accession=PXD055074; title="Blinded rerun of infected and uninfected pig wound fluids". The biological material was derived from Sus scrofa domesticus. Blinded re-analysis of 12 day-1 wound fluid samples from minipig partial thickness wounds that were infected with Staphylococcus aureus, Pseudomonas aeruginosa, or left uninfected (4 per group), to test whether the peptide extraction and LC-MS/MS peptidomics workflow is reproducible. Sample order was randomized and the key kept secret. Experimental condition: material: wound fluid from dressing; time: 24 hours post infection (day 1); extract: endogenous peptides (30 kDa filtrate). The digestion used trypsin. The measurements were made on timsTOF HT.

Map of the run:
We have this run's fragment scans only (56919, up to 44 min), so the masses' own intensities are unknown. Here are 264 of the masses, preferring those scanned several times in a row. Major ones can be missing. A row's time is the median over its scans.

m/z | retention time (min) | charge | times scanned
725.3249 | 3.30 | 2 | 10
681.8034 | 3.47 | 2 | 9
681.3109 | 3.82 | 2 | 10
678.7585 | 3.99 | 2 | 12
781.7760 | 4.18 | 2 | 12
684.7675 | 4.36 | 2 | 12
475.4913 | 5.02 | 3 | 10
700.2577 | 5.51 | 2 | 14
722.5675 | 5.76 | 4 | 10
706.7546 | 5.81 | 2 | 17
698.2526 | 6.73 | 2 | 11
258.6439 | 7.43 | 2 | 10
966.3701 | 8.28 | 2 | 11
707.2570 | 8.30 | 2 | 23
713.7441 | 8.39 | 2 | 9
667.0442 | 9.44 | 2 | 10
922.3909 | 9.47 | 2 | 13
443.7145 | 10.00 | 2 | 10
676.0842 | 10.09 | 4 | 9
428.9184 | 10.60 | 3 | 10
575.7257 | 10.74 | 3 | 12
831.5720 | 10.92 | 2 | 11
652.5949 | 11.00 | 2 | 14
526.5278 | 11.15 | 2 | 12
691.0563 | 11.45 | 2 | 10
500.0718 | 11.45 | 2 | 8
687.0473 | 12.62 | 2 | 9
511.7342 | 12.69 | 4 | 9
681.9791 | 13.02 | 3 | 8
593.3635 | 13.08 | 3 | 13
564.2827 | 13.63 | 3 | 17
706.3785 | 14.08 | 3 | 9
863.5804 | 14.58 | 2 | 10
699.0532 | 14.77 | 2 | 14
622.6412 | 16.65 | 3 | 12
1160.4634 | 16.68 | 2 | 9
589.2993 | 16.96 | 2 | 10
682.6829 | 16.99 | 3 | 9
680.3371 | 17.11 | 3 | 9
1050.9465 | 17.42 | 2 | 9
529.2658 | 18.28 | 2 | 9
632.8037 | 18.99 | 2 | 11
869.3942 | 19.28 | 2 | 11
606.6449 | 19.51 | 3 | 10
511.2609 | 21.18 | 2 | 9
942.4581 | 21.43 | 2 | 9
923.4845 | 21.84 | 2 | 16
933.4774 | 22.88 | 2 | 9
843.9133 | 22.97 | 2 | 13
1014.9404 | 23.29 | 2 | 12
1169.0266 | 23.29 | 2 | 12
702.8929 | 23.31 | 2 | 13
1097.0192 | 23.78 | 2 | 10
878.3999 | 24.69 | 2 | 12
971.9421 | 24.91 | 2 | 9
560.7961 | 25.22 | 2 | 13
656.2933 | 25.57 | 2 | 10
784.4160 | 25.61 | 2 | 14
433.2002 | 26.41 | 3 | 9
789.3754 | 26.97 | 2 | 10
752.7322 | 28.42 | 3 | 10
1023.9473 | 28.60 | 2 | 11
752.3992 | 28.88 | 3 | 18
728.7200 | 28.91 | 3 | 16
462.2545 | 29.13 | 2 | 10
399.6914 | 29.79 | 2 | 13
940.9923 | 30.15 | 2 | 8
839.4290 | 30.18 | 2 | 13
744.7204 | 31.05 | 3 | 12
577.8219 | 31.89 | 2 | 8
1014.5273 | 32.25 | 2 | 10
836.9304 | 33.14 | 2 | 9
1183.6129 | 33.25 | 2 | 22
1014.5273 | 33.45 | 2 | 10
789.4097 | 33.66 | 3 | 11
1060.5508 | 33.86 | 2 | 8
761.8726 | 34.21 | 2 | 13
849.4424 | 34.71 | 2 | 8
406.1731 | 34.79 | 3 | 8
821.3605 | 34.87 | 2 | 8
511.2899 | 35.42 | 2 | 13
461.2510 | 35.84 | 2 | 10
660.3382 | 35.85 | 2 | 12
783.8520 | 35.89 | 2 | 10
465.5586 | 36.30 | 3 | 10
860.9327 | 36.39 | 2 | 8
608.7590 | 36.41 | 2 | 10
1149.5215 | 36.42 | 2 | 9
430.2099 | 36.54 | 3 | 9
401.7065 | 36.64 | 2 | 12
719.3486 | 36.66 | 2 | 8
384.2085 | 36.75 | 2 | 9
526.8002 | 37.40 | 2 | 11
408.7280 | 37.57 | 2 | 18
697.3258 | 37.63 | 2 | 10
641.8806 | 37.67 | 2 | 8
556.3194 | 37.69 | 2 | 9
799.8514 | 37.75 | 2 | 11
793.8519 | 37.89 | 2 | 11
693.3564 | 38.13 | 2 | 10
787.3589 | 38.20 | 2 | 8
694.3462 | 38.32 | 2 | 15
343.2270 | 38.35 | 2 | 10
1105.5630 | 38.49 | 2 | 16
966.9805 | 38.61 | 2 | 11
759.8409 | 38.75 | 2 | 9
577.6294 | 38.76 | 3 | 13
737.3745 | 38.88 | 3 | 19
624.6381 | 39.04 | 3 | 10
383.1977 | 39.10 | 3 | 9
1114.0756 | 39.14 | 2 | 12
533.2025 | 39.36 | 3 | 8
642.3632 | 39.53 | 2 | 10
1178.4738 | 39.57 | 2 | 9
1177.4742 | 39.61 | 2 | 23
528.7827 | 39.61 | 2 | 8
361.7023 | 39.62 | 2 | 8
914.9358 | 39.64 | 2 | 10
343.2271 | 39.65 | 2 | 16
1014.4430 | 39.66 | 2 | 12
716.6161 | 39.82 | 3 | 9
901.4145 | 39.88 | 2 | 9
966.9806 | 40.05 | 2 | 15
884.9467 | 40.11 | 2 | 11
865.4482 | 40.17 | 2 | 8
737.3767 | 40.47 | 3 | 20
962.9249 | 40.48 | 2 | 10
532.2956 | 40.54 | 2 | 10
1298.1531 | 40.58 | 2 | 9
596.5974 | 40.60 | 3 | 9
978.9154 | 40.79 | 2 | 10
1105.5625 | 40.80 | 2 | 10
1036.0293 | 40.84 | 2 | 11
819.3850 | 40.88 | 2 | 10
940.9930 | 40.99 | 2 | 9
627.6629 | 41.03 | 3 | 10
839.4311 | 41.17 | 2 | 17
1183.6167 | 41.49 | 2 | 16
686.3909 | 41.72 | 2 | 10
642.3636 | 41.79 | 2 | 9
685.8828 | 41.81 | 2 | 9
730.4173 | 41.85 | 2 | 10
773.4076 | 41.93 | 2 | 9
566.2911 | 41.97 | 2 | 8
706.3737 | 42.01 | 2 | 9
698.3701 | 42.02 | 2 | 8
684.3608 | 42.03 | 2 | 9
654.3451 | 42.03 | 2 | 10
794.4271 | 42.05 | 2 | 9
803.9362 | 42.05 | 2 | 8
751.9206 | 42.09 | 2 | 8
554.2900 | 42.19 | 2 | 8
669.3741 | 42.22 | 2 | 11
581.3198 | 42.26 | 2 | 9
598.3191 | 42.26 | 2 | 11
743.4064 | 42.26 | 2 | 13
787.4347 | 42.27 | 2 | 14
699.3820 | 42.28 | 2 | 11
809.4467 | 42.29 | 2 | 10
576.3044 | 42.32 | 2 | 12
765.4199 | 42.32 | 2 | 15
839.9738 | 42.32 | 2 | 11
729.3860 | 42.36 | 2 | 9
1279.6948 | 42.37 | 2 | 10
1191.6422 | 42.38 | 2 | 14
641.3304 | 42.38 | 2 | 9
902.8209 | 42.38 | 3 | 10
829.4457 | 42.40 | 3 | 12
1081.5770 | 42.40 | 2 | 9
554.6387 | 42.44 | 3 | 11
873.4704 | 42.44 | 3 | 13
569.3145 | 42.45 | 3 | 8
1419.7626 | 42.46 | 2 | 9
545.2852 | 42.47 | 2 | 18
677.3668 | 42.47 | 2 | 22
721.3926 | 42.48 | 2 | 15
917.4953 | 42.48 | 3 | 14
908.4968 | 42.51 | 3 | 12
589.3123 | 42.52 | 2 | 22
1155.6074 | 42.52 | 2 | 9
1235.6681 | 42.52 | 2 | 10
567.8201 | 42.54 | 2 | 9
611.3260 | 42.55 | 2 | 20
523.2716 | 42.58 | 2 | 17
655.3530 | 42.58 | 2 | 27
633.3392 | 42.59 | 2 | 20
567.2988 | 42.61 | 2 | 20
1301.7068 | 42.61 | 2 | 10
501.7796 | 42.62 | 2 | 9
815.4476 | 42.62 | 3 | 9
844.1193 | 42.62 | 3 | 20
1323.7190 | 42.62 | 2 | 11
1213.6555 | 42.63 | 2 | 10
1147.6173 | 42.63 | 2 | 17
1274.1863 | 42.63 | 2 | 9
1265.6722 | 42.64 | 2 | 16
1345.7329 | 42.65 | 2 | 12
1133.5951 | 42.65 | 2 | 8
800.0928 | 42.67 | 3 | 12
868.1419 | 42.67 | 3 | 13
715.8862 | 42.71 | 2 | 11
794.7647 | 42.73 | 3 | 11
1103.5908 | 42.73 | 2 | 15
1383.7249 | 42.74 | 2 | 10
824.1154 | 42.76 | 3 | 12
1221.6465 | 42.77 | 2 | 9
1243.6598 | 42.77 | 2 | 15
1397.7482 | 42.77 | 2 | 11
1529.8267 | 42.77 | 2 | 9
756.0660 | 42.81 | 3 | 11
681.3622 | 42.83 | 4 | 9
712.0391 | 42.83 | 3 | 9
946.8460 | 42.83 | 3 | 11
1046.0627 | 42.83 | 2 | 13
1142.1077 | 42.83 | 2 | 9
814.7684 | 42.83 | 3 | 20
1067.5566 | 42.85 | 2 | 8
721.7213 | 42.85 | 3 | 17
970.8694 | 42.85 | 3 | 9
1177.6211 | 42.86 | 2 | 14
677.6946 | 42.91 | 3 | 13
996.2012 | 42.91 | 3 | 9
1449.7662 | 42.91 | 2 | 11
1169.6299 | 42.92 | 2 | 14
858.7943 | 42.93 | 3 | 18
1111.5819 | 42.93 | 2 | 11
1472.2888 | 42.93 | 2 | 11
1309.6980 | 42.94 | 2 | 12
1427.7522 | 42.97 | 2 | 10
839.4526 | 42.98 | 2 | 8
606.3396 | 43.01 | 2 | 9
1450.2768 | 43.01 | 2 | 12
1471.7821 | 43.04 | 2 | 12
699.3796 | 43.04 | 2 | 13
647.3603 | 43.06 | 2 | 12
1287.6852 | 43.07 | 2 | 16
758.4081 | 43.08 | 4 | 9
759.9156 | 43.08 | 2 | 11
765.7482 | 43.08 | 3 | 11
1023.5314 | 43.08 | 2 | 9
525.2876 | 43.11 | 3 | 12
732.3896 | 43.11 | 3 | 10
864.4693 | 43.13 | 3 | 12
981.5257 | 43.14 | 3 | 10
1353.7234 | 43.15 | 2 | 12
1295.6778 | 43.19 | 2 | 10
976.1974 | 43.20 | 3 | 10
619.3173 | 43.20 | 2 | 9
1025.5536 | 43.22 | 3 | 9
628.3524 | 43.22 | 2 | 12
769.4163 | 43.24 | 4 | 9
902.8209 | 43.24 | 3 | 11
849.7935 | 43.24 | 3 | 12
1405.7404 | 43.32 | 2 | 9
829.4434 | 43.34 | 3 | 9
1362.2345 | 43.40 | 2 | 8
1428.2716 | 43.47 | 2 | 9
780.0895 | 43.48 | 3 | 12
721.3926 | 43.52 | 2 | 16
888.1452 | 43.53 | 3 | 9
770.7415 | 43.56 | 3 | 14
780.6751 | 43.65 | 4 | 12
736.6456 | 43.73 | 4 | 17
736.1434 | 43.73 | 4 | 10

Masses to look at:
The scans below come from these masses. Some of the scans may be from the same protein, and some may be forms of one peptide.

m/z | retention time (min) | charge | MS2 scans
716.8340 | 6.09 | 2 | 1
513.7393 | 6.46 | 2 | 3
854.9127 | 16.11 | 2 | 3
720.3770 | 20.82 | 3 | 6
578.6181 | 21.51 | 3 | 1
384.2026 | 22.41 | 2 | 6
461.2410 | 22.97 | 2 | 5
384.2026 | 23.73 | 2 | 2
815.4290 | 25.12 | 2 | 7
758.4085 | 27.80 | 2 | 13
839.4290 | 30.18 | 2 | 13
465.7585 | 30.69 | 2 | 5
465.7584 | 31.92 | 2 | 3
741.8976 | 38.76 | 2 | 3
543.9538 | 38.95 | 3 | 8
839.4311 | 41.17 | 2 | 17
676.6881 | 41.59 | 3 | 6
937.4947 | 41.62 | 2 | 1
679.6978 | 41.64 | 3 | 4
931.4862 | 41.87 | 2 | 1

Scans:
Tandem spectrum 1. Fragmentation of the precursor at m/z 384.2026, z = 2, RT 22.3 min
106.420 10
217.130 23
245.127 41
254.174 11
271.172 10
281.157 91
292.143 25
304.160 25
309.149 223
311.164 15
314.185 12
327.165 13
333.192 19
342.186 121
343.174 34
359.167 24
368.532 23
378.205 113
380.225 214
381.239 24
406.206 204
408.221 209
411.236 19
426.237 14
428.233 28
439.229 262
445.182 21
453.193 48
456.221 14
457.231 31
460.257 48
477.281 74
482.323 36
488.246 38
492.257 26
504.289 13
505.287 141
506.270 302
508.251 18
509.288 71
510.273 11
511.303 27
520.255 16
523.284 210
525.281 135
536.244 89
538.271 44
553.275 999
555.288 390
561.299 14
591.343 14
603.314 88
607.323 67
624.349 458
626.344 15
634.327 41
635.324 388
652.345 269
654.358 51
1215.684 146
Top candidate: FPPPNVP
ID confidence: highly likely
Fragment ions: a2+ (217.130); b2+ (245.127); a3+ (314.185); b3+ (342.186); int PPPN (406.206); y4-H2O+ (408.221); a4+ (411.236); y4+ (426.237); b4+ (439.229); y5-NH3+ (506.270); y5+ (523.284); a5+ (525.281); b5-NH3+ (536.244); b5+ (553.275); y6-NH3+ (603.314); a6+ (624.349); b6-H2O+ (634.327); b6-NH3+ (635.324); b6+ (652.345)

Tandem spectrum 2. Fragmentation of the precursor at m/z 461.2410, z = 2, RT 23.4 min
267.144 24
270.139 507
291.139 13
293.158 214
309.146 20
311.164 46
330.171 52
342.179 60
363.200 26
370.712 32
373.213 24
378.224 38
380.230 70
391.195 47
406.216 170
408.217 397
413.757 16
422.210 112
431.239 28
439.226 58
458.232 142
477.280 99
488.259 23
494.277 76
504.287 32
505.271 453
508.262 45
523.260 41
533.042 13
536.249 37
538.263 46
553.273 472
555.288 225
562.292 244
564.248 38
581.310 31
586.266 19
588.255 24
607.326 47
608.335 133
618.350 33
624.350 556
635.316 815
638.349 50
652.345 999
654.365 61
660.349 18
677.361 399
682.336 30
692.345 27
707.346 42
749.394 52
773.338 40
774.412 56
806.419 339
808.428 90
Relative to scan 1, the neutral mass is about 154.08 Da heavier. Shared peaks include that scan's b3+, b4+, b5+ and b6+. Shifted by that mass: that scan's y5+ to 677.361 (y7+ here).
Top candidate: FPPPNVPGP
ID confidence: almost certain
Fragment ions: b3+ (342.179); b4+ (439.226); int PPPNV (505.271); b5-NH3+ (536.249); b5+ (553.273); int PPNVPG (562.292); a6+ (624.350); b6-NH3+ (635.316); b6+ (652.345); y7+ (677.361); b7+ (749.394); y8+ (774.412); b8+ (806.419)

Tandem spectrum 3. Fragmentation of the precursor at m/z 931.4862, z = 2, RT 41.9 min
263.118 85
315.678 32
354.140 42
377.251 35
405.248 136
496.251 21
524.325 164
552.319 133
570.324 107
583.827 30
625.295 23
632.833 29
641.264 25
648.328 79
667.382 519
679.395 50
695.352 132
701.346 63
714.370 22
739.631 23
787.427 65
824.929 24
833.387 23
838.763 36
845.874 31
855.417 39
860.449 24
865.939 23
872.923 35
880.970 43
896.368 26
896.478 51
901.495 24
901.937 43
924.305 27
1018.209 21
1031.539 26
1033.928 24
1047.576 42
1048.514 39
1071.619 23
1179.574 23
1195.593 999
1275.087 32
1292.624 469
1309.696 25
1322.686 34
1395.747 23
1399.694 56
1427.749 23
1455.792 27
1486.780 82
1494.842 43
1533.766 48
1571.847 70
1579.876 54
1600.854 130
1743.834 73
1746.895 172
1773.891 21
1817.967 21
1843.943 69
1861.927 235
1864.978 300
Top candidate: FPPPNFPGPPFPPPIFP
ID confidence: more likely than not
Fragment ions: int PPPI (405.248); int PGPPF (496.251); int PPPIF (552.319); y5+ (570.324); y6+ (667.382); b10+ (1048.514); b11+ (1195.593); b12+ (1292.624); y12+ (1309.696); b14+ (1486.780); b16+ (1746.895)

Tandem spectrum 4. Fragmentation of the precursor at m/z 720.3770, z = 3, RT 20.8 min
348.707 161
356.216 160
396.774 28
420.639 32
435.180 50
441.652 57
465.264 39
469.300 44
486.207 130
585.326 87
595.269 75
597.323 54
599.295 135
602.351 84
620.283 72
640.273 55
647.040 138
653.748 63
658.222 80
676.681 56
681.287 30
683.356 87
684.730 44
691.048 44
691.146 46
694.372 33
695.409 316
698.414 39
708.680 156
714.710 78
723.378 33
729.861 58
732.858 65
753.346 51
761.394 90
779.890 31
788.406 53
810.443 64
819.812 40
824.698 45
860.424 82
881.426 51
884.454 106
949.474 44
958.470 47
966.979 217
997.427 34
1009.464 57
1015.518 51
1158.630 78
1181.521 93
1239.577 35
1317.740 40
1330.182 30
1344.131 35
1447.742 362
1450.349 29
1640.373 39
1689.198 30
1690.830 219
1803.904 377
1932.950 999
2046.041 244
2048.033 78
Top candidate: LLELDQPPKADEDPGTPKPV
ID confidence: highly likely
Fragment ions: b3+ (356.216); b4+ (469.300); b6-H2O+ (694.372); y7+ (695.409); precursor-NH3+++ (714.710); b13++ (732.858); y15-NH3++ (779.890); y15++ (788.406); y8+ (810.443); b16++ (860.424); y18-NH3++ (958.470); y18++ (966.979); y14+ (1447.742); y16+ (1690.830); y17+ (1803.904); y18+ (1932.950); y19+ (2046.041)

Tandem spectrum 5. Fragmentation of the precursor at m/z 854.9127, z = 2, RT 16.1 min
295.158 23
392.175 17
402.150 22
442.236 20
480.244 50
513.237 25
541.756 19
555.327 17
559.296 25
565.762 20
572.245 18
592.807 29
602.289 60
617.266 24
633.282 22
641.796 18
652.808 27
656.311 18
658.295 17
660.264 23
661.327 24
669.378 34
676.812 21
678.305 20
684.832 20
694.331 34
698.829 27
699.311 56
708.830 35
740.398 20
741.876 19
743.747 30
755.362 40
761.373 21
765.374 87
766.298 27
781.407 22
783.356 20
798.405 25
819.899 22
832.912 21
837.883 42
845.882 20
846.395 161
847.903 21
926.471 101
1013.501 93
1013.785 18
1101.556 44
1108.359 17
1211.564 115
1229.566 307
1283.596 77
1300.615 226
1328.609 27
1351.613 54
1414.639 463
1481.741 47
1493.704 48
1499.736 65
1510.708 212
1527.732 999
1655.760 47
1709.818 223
Top candidate: AVDRLNEQSSEANLY
ID confidence: almost certain
Fragment ions: y3-NH3+ (392.175); b4+ (442.236); y4+ (480.244); b10-H2O++ (541.756); b5+ (555.327); b12-H2O++ (641.796); b6+ (669.378); y6-H2O+ (678.305); b13-H2O++ (698.829); b13-NH3++ (699.311); b14-H2O++ (755.362); y7+ (783.356); b7+ (798.405); precursor-NH3++ (846.395); b8+ (926.471); b9+ (1013.501); b11-H2O+ (1211.564); b11+ (1229.566); b12-NH3+ (1283.596); b12+ (1300.615); b13+ (1414.639); a14+ (1499.736); b14-NH3+ (1510.708); b14+ (1527.732)

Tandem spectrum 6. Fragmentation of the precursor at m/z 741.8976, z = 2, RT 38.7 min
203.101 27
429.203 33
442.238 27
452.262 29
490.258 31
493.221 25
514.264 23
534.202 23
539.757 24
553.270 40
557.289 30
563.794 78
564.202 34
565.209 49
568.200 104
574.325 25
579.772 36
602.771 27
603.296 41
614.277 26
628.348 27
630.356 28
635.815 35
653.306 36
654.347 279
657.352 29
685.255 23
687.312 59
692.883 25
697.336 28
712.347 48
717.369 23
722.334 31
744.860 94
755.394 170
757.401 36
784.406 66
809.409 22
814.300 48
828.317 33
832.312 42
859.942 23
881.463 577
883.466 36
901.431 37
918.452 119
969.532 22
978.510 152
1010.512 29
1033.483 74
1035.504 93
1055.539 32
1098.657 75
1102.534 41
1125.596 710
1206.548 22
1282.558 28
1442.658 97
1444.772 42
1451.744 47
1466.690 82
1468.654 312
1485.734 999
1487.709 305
Top candidate: RQAFPPPNFPGPR selected as M+2
ID confidence: about even
Fragment ions: y7+ (784.406); y8+ (881.463); y9+ (978.510); b9+ (1055.539); y10+ (1125.596)

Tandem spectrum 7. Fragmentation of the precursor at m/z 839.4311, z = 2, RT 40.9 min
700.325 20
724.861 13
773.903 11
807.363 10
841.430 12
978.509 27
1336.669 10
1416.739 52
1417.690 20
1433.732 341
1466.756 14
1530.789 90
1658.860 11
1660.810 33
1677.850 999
Top candidate: FPPPNFPGPRFPPPN
ID confidence: highly likely
Fragment ions: y9+ (978.509); y12+ (1336.669); y13+ (1433.732); y14+ (1530.789); precursor+ (1677.850)

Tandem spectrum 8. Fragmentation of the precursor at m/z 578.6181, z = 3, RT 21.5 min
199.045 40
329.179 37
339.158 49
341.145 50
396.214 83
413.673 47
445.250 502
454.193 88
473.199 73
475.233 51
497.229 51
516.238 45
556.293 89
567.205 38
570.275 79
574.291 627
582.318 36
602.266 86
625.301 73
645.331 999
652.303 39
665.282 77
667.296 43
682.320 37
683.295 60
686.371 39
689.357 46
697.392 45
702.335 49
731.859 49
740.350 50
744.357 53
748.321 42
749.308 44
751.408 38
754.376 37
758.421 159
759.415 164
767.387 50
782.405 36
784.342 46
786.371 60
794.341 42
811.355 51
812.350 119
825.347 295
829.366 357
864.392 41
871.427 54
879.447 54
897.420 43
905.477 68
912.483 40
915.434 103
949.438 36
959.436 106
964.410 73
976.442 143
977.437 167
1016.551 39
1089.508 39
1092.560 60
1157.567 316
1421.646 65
Top candidate: AEAQDKGEFLAEGGGVR
ID confidence: more likely than not
Fragment ions: y5+ (445.250); y6-H2O+ (556.293); y6+ (574.291); b6-H2O+ (625.301); y7+ (645.331); b7-H2O+ (682.320); b7-NH3+ (683.295); b14++ (702.335); y14++ (731.859); y8+ (758.421); y15++ (767.387); b8-H2O+ (811.355); b8-NH3+ (812.350); b8+ (829.366); y9+ (905.477); b9+ (976.442); b9+ M+1 (977.437); b10+ (1089.508)

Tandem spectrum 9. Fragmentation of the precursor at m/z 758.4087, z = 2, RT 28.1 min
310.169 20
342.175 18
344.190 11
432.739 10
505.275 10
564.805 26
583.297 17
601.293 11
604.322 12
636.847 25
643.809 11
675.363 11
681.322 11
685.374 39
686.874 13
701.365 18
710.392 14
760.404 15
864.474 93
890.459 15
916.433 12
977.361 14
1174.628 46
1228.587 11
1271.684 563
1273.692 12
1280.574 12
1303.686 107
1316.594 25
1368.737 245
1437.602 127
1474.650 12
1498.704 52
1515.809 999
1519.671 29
Relative to scan 2, this peptide measures about 594.34 Da heavier. Recurring here: scan 2's b3+. Moved by the same mass: scan 2's y7+ to 1271.684 (y12+ here), y8+ to 1368.737 (y13+ here).
Top candidate: FPPPNVPGPRFPPP
ID confidence: highly likely
Fragment ions: y3+ (310.169); b3+ (342.175); y8++ (432.739); int PPPNV (505.275); y6+ (710.392); y8+ (864.474); y11+ (1174.628); y12+ (1271.684); b12+ (1303.686); y13+ (1368.737); precursor+ (1515.809)

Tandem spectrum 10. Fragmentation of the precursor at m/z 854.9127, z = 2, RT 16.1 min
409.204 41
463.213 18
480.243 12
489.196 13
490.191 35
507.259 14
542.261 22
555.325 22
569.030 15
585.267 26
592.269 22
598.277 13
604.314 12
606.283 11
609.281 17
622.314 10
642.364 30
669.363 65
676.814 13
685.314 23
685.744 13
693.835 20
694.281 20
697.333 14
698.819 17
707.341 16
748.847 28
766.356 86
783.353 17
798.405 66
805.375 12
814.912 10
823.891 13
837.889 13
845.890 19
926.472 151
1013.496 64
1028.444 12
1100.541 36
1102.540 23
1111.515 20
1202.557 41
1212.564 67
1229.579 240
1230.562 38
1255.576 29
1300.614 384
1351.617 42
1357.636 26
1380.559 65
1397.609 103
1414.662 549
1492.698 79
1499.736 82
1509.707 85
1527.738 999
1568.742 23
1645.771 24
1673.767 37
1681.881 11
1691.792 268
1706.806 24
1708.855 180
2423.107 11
The same precursor as scan 5 and at about the same time. Recurring here: that scan's b8+, b9+, b11+, b12+, b13+, b14+, y4+ and y7+.
Top candidate: AVDRLNEQSSEANLY
ID confidence: almost certain
Fragment ions: y3+ (409.204); y4-NH3+ (463.213); y4+ (480.243); b9++ (507.259); b10-NH3++ (542.261); b5+ (555.325); y5-NH3+ (592.269); b11-H2O++ (606.283); y5+ (609.281); b6+ (669.363); b13-H2O++ (698.819); y7+ (783.353); b7+ (798.405); precursor-H2O++ (845.890); b8+ (926.472); b9+ (1013.496); b10+ (1100.541); b11-NH3+ (1212.564); b11+ (1229.579); b12+ (1300.614); b13-NH3+ (1397.609); b13+ (1414.662); a14+ (1499.736); b14-H2O+ (1509.707); b14+ (1527.738)

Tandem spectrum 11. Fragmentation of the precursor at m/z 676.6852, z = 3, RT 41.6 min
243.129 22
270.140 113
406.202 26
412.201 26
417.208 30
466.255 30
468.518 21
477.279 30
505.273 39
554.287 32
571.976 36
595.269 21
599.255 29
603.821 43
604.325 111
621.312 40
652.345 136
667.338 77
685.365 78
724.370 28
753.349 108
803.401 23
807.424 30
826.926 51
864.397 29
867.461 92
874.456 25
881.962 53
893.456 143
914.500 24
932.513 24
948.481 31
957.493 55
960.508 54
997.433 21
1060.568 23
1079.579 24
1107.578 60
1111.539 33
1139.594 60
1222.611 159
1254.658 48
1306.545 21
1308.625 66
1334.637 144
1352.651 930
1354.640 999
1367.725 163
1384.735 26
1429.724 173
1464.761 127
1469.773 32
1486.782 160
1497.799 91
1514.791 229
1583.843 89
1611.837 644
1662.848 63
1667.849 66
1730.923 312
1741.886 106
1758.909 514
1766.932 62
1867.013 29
Top candidate: FPPPNVPGPRFPPPNFPGP
ID confidence: less likely
Fragment ions: y3+ (270.140); y4+ (417.208); int PPPNV (505.273); b11++ (603.821); b6+ (652.345); b18-NH3++ (948.481); b14+ (1497.799); a15+ (1583.843); b15+ (1611.837); b16-NH3+ (1741.886); b16+ (1758.909)

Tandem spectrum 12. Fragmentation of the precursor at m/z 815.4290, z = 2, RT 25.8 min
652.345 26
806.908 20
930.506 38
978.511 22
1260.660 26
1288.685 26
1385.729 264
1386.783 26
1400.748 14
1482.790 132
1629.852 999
Against scan 9, this peptide measures about 114.04 Da heavier. Moved by the same mass: scan 9's y8+ to 978.511 (y9+ here), y11+ to 1288.685 (y12+ here), y12+ to 1385.729 (y13+ here), y13+ to 1482.790 (y14+ here).
Top candidate: FPPPNVPGPRFPPPN
ID confidence: highly likely
Fragment ions: b6+ (652.345); precursor-NH3++ (806.908); y9+ (978.511); y12+ (1288.685); y13+ (1385.729); b13+ (1400.748); y14+ (1482.790); precursor+ (1629.852)

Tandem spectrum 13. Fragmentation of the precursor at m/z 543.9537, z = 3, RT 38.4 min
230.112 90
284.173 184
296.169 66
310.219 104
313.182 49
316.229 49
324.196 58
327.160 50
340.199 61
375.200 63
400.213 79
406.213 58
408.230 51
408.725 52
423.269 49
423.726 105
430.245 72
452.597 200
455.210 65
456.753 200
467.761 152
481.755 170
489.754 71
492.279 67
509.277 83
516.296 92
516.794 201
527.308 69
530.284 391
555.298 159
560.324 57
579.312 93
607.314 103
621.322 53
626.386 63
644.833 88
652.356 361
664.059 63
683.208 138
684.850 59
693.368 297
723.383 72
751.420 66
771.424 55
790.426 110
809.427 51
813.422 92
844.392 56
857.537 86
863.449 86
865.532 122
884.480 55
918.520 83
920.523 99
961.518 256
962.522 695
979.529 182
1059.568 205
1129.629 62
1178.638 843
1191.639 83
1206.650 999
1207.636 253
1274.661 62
Top candidate: FPPPNVPGPRFPPPN
ID confidence: almost certain
Fragment ions: y2+ (230.112); y3+ (327.160); int PGPR (408.230); y9++ (489.754); b10++ (530.284); int PGPRF (555.298); y12++ (644.833); b6+ (652.356); y13-NH3++ (684.850); y13++ (693.368); b10+ (1059.568); a11+ (1178.638); y11+ (1191.639); b11+ (1206.650)

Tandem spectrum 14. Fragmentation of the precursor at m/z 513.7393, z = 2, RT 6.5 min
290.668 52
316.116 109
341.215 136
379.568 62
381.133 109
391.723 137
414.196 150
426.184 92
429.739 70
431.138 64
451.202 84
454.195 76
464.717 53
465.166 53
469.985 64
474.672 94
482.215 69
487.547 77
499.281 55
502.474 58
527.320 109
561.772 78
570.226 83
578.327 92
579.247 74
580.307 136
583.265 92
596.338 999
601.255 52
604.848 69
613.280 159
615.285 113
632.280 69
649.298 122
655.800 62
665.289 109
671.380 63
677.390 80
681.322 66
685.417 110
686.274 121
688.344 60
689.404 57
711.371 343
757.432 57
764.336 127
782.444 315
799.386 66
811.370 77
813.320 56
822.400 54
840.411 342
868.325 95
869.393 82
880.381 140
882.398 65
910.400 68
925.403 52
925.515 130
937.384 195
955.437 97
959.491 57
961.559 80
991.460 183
Top candidate: ADEDPGTPKP
ID confidence: almost certain
Fragment ions: b3+ (316.116); y3+ (341.215); b4+ (431.138); y5+ (499.281); y6-H2O+ (578.327); y6+ (596.338); b7+ (686.274); y7+ (711.371); y8-H2O+ (822.400); y8+ (840.411); y9+ (955.437)

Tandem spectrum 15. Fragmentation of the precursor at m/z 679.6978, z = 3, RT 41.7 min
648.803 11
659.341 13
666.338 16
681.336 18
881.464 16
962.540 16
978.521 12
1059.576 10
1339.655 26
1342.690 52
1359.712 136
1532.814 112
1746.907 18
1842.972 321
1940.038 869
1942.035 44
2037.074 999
Top candidate: PPPNVPGPRFPPPNFPGPR
ID confidence: highly likely
Fragment ions: b7+ (659.341); y8+ (881.464); y9+ (978.521); b10+ (1059.576); y14+ (1532.814); y17+ (1842.972); y18+ (1940.038); precursor+ (2037.074)

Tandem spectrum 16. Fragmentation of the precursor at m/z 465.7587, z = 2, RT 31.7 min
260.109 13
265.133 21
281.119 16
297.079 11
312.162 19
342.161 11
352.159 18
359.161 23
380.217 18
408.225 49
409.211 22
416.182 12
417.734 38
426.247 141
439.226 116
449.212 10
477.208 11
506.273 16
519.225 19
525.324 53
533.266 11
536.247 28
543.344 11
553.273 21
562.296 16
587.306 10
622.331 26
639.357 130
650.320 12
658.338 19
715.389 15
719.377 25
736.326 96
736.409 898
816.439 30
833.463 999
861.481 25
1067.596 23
Relative to scan 15, the neutral mass is about 1106.57 Da lighter. Shifted by that mass: scan 15's y14+ to 426.247 (y4+ here), y17+ to 736.409 (y7+ here), y18+ to 833.463 (y8+ here).
Top candidate: PPPNVPGPR
ID confidence: almost certain
Fragment ions: int PPNV (408.225); y4+ (426.247); int PPNVPG (562.296); y6-NH3+ (622.331); y6+ (639.357); y7-NH3+ (719.377); y7+ (736.409); y8-NH3+ (816.439); y8+ (833.463)

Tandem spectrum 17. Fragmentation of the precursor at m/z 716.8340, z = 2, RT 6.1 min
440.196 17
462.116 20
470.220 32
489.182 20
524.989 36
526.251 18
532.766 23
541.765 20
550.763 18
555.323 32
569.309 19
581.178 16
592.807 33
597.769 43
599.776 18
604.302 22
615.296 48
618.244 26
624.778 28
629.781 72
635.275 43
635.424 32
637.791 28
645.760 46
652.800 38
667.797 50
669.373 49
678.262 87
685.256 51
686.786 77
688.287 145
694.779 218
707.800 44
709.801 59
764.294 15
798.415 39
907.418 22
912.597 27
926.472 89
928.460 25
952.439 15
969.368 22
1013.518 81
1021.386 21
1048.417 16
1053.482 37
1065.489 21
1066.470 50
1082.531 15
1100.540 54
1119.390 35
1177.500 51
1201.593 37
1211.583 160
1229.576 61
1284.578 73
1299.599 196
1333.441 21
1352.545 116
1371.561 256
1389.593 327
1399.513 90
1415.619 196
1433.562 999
Compared with scan 5, the neutral mass is about 276.16 Da lighter. The peaks in common include that scan's b5+, b6+, b7+, b8+, b9+ and b11+.
Top candidate: AVDRLNEQSSEAN
ID confidence: almost certain
Fragment ions: b10-H2O++ (541.765); b10++ (550.763); b5+ (555.323); b11++ (615.296); y6-NH3+ (618.244); y6+ (635.275); b6+ (669.373); y7+ (764.294); b7+ (798.415); b8+ (926.472); b9+ (1013.518); b10-H2O+ (1082.531); b10+ (1100.540); a11+ (1201.593); b11-H2O+ (1211.583); b11+ (1229.576)

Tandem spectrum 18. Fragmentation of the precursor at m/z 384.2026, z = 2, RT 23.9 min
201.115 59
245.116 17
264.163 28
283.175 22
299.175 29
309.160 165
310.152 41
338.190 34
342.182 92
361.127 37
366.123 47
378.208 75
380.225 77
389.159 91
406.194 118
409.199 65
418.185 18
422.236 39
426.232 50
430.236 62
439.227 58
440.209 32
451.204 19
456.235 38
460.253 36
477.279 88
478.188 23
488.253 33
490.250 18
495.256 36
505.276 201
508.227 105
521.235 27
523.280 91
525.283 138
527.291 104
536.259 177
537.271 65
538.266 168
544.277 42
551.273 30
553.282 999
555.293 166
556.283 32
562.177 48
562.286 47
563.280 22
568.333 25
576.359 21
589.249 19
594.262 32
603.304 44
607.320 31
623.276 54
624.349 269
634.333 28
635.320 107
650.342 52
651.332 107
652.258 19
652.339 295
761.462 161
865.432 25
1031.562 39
The same precursor as scan 1, but 2 min later. Recurring here: scan 1's b3+, b4+, b5+, b6+, y4+ and y5+.
Top candidate: FPPPNVP
ID confidence: highly likely
Fragment ions: b3+ (342.182); y4-NH3+ (409.199); y4+ (426.232); b4+ (439.227); int PPPNV (505.276); y5+ (523.280); b5-NH3+ (536.259); b5+ (553.282); y6-NH3+ (603.304); a6+ (624.349); b6-H2O+ (634.333); b6-NH3+ (635.320); b6+ (652.339)

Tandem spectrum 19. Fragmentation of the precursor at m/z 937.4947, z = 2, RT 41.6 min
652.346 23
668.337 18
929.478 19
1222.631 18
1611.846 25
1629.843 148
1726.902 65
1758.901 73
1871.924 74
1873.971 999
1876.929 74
Relative to scan 12, the neutral mass is about 244.13 Da heavier. Recurring here: scan 12's b6+. Shifted by that mass: that scan's y9+ to 1222.631 (y11+ here), y13+ to 1629.843 (y15+ here), y14+ to 1726.902 (y16+ here).
Top candidate: FPPPNVPGPRFPPPNFP
ID confidence: highly likely
Fragment ions: b6+ (652.346); y6+ (668.337); y11+ (1222.631); b15+ (1611.846); y15+ (1629.843); y16+ (1726.902); b16+ (1758.901); precursor+ (1873.971)

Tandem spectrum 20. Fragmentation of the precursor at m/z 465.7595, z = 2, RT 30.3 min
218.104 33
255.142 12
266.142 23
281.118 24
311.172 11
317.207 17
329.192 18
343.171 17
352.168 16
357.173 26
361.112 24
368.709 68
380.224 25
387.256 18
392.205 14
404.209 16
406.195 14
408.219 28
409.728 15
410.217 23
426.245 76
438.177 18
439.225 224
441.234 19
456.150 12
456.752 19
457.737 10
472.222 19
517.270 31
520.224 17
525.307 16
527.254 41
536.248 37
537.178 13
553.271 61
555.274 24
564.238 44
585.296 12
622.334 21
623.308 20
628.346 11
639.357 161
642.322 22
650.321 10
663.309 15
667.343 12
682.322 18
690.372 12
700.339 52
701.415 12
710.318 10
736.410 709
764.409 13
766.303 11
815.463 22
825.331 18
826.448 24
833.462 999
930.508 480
Same precursor as scan 16. Shared peaks include that scan's y4+, y6+, y7+ and y8+.
Top candidate: PPPNVPGPR
ID confidence: almost certain
Fragment ions: y2-NH3+ (255.142); int PNV (311.172); y3+ (329.192); y7++ (368.709); y4+ (426.245); precursor-H2O++ (456.752); y6-NH3+ (622.334); y6+ (639.357); b7-NH3+ (642.322); y7+ (736.410); y8+ (833.462)

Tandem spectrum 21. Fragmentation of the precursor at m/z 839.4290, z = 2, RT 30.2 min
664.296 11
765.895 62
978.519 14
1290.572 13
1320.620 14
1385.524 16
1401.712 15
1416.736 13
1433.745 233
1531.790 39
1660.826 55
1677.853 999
Top candidate: FPPPNFPGPRFPPPN
ID confidence: about even
Fragment ions: y14++ (765.895); y9+ (978.519); y13+ (1433.745); precursor+ (1677.853)

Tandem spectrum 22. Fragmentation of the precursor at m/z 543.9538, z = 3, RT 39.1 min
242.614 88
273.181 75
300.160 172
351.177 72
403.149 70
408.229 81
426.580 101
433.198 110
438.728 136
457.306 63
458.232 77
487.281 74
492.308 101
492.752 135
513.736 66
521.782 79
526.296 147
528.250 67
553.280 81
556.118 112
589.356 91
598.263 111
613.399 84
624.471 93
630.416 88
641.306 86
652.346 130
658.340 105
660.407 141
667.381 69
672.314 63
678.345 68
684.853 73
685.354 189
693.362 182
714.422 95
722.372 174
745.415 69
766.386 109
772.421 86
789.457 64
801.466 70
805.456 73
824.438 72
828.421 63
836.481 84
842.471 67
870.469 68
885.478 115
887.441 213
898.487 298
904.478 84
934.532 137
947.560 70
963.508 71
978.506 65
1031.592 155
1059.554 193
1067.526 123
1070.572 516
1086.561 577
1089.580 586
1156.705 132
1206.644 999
Top candidate: FPPPNVPGPRFPPPN
ID confidence: about even
Fragment ions: b10-NH3++ (521.782); b5+ (553.280); b6+ (652.346); y13-NH3++ (684.853); y13++ (693.362); y7+ (824.438); b9-H2O+ (885.478); y9+ (978.506); b10+ (1059.554); b11+ (1206.644)

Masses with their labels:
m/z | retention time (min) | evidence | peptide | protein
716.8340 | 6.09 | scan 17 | AVDRLNEQSSEAN | Prophenin and tritrpticin precursor (P51524) (or a close relative)
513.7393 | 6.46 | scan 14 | ADEDPGTPKP | Prophenin and tritrpticin precursor (P51524) (or a close relative)
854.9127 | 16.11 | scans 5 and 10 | AVDRLNEQSSEANLY | Prophenin and tritrpticin precursor (P51524) (or a close relative)
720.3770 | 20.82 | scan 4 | LLELDQPPKADEDPGTPKPV | Prophenin and tritrpticin precursor (P51524) (or a close relative)
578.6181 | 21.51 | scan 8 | AEAQDKGEFLAEGGGVR (uncertain) | -
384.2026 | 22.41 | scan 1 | FPPPNVP | Prophenin and tritrpticin precursor (P51524)
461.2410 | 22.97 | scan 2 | FPPPNVPGP | Prophenin and tritrpticin precursor (P51524)
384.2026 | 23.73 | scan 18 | FPPPNVP | Prophenin and tritrpticin precursor (P51524)
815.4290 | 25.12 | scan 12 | FPPPNVPGPRFPPPN | Prophenin and tritrpticin precursor (P51524)
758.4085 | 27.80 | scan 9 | FPPPNVPGPRFPPP | Prophenin and tritrpticin precursor (P51524)
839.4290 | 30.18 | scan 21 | FPPPNFPGPRFPPPN (uncertain) | Prophenin and tritrpticin precursor (P51524), if the peptide is right
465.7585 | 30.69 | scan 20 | PPPNVPGPR | Prophenin and tritrpticin precursor (P51524)
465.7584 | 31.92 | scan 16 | PPPNVPGPR | Prophenin and tritrpticin precursor (P51524)
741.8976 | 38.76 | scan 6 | RQAFPPPNFPGPR selected as M+2 (uncertain) | a variant or close relative of Prophenin and tritrpticin precursor (P51524), if the peptide is right
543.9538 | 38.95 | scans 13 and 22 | FPPPNVPGPRFPPPN | Prophenin and tritrpticin precursor (P51524)
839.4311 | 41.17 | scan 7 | FPPPNFPGPRFPPPN | Prophenin and tritrpticin precursor (P51524)
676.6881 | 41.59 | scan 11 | FPPPNVPGPRFPPPNFPGP (only a guess) | Prophenin and tritrpticin precursor (P51524), if the peptide is right
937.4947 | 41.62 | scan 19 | FPPPNVPGPRFPPPNFP | Prophenin and tritrpticin precursor (P51524)
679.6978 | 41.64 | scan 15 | PPPNVPGPRFPPPNFPGPR | Prophenin and tritrpticin precursor (P51524)
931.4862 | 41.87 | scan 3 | FPPPNFPGPPFPPPIFP (uncertain) | Prophenin and tritrpticin precursor (P51524), if the peptide is right

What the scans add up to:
- Scans 1, 2, 4, 5, 7, 9, 10, 12, 13, 14, 15, 16, 17, 18, 19 and 20: 12 peptides of Prophenin and tritrpticin precursor (P51524). These scans cover residues 25-39, 41-60 and 132-156 of its 212 residues. 4 of the peptides could also come from a close relative. Scans 3, 6, 11, 21 and 22 may belong here too.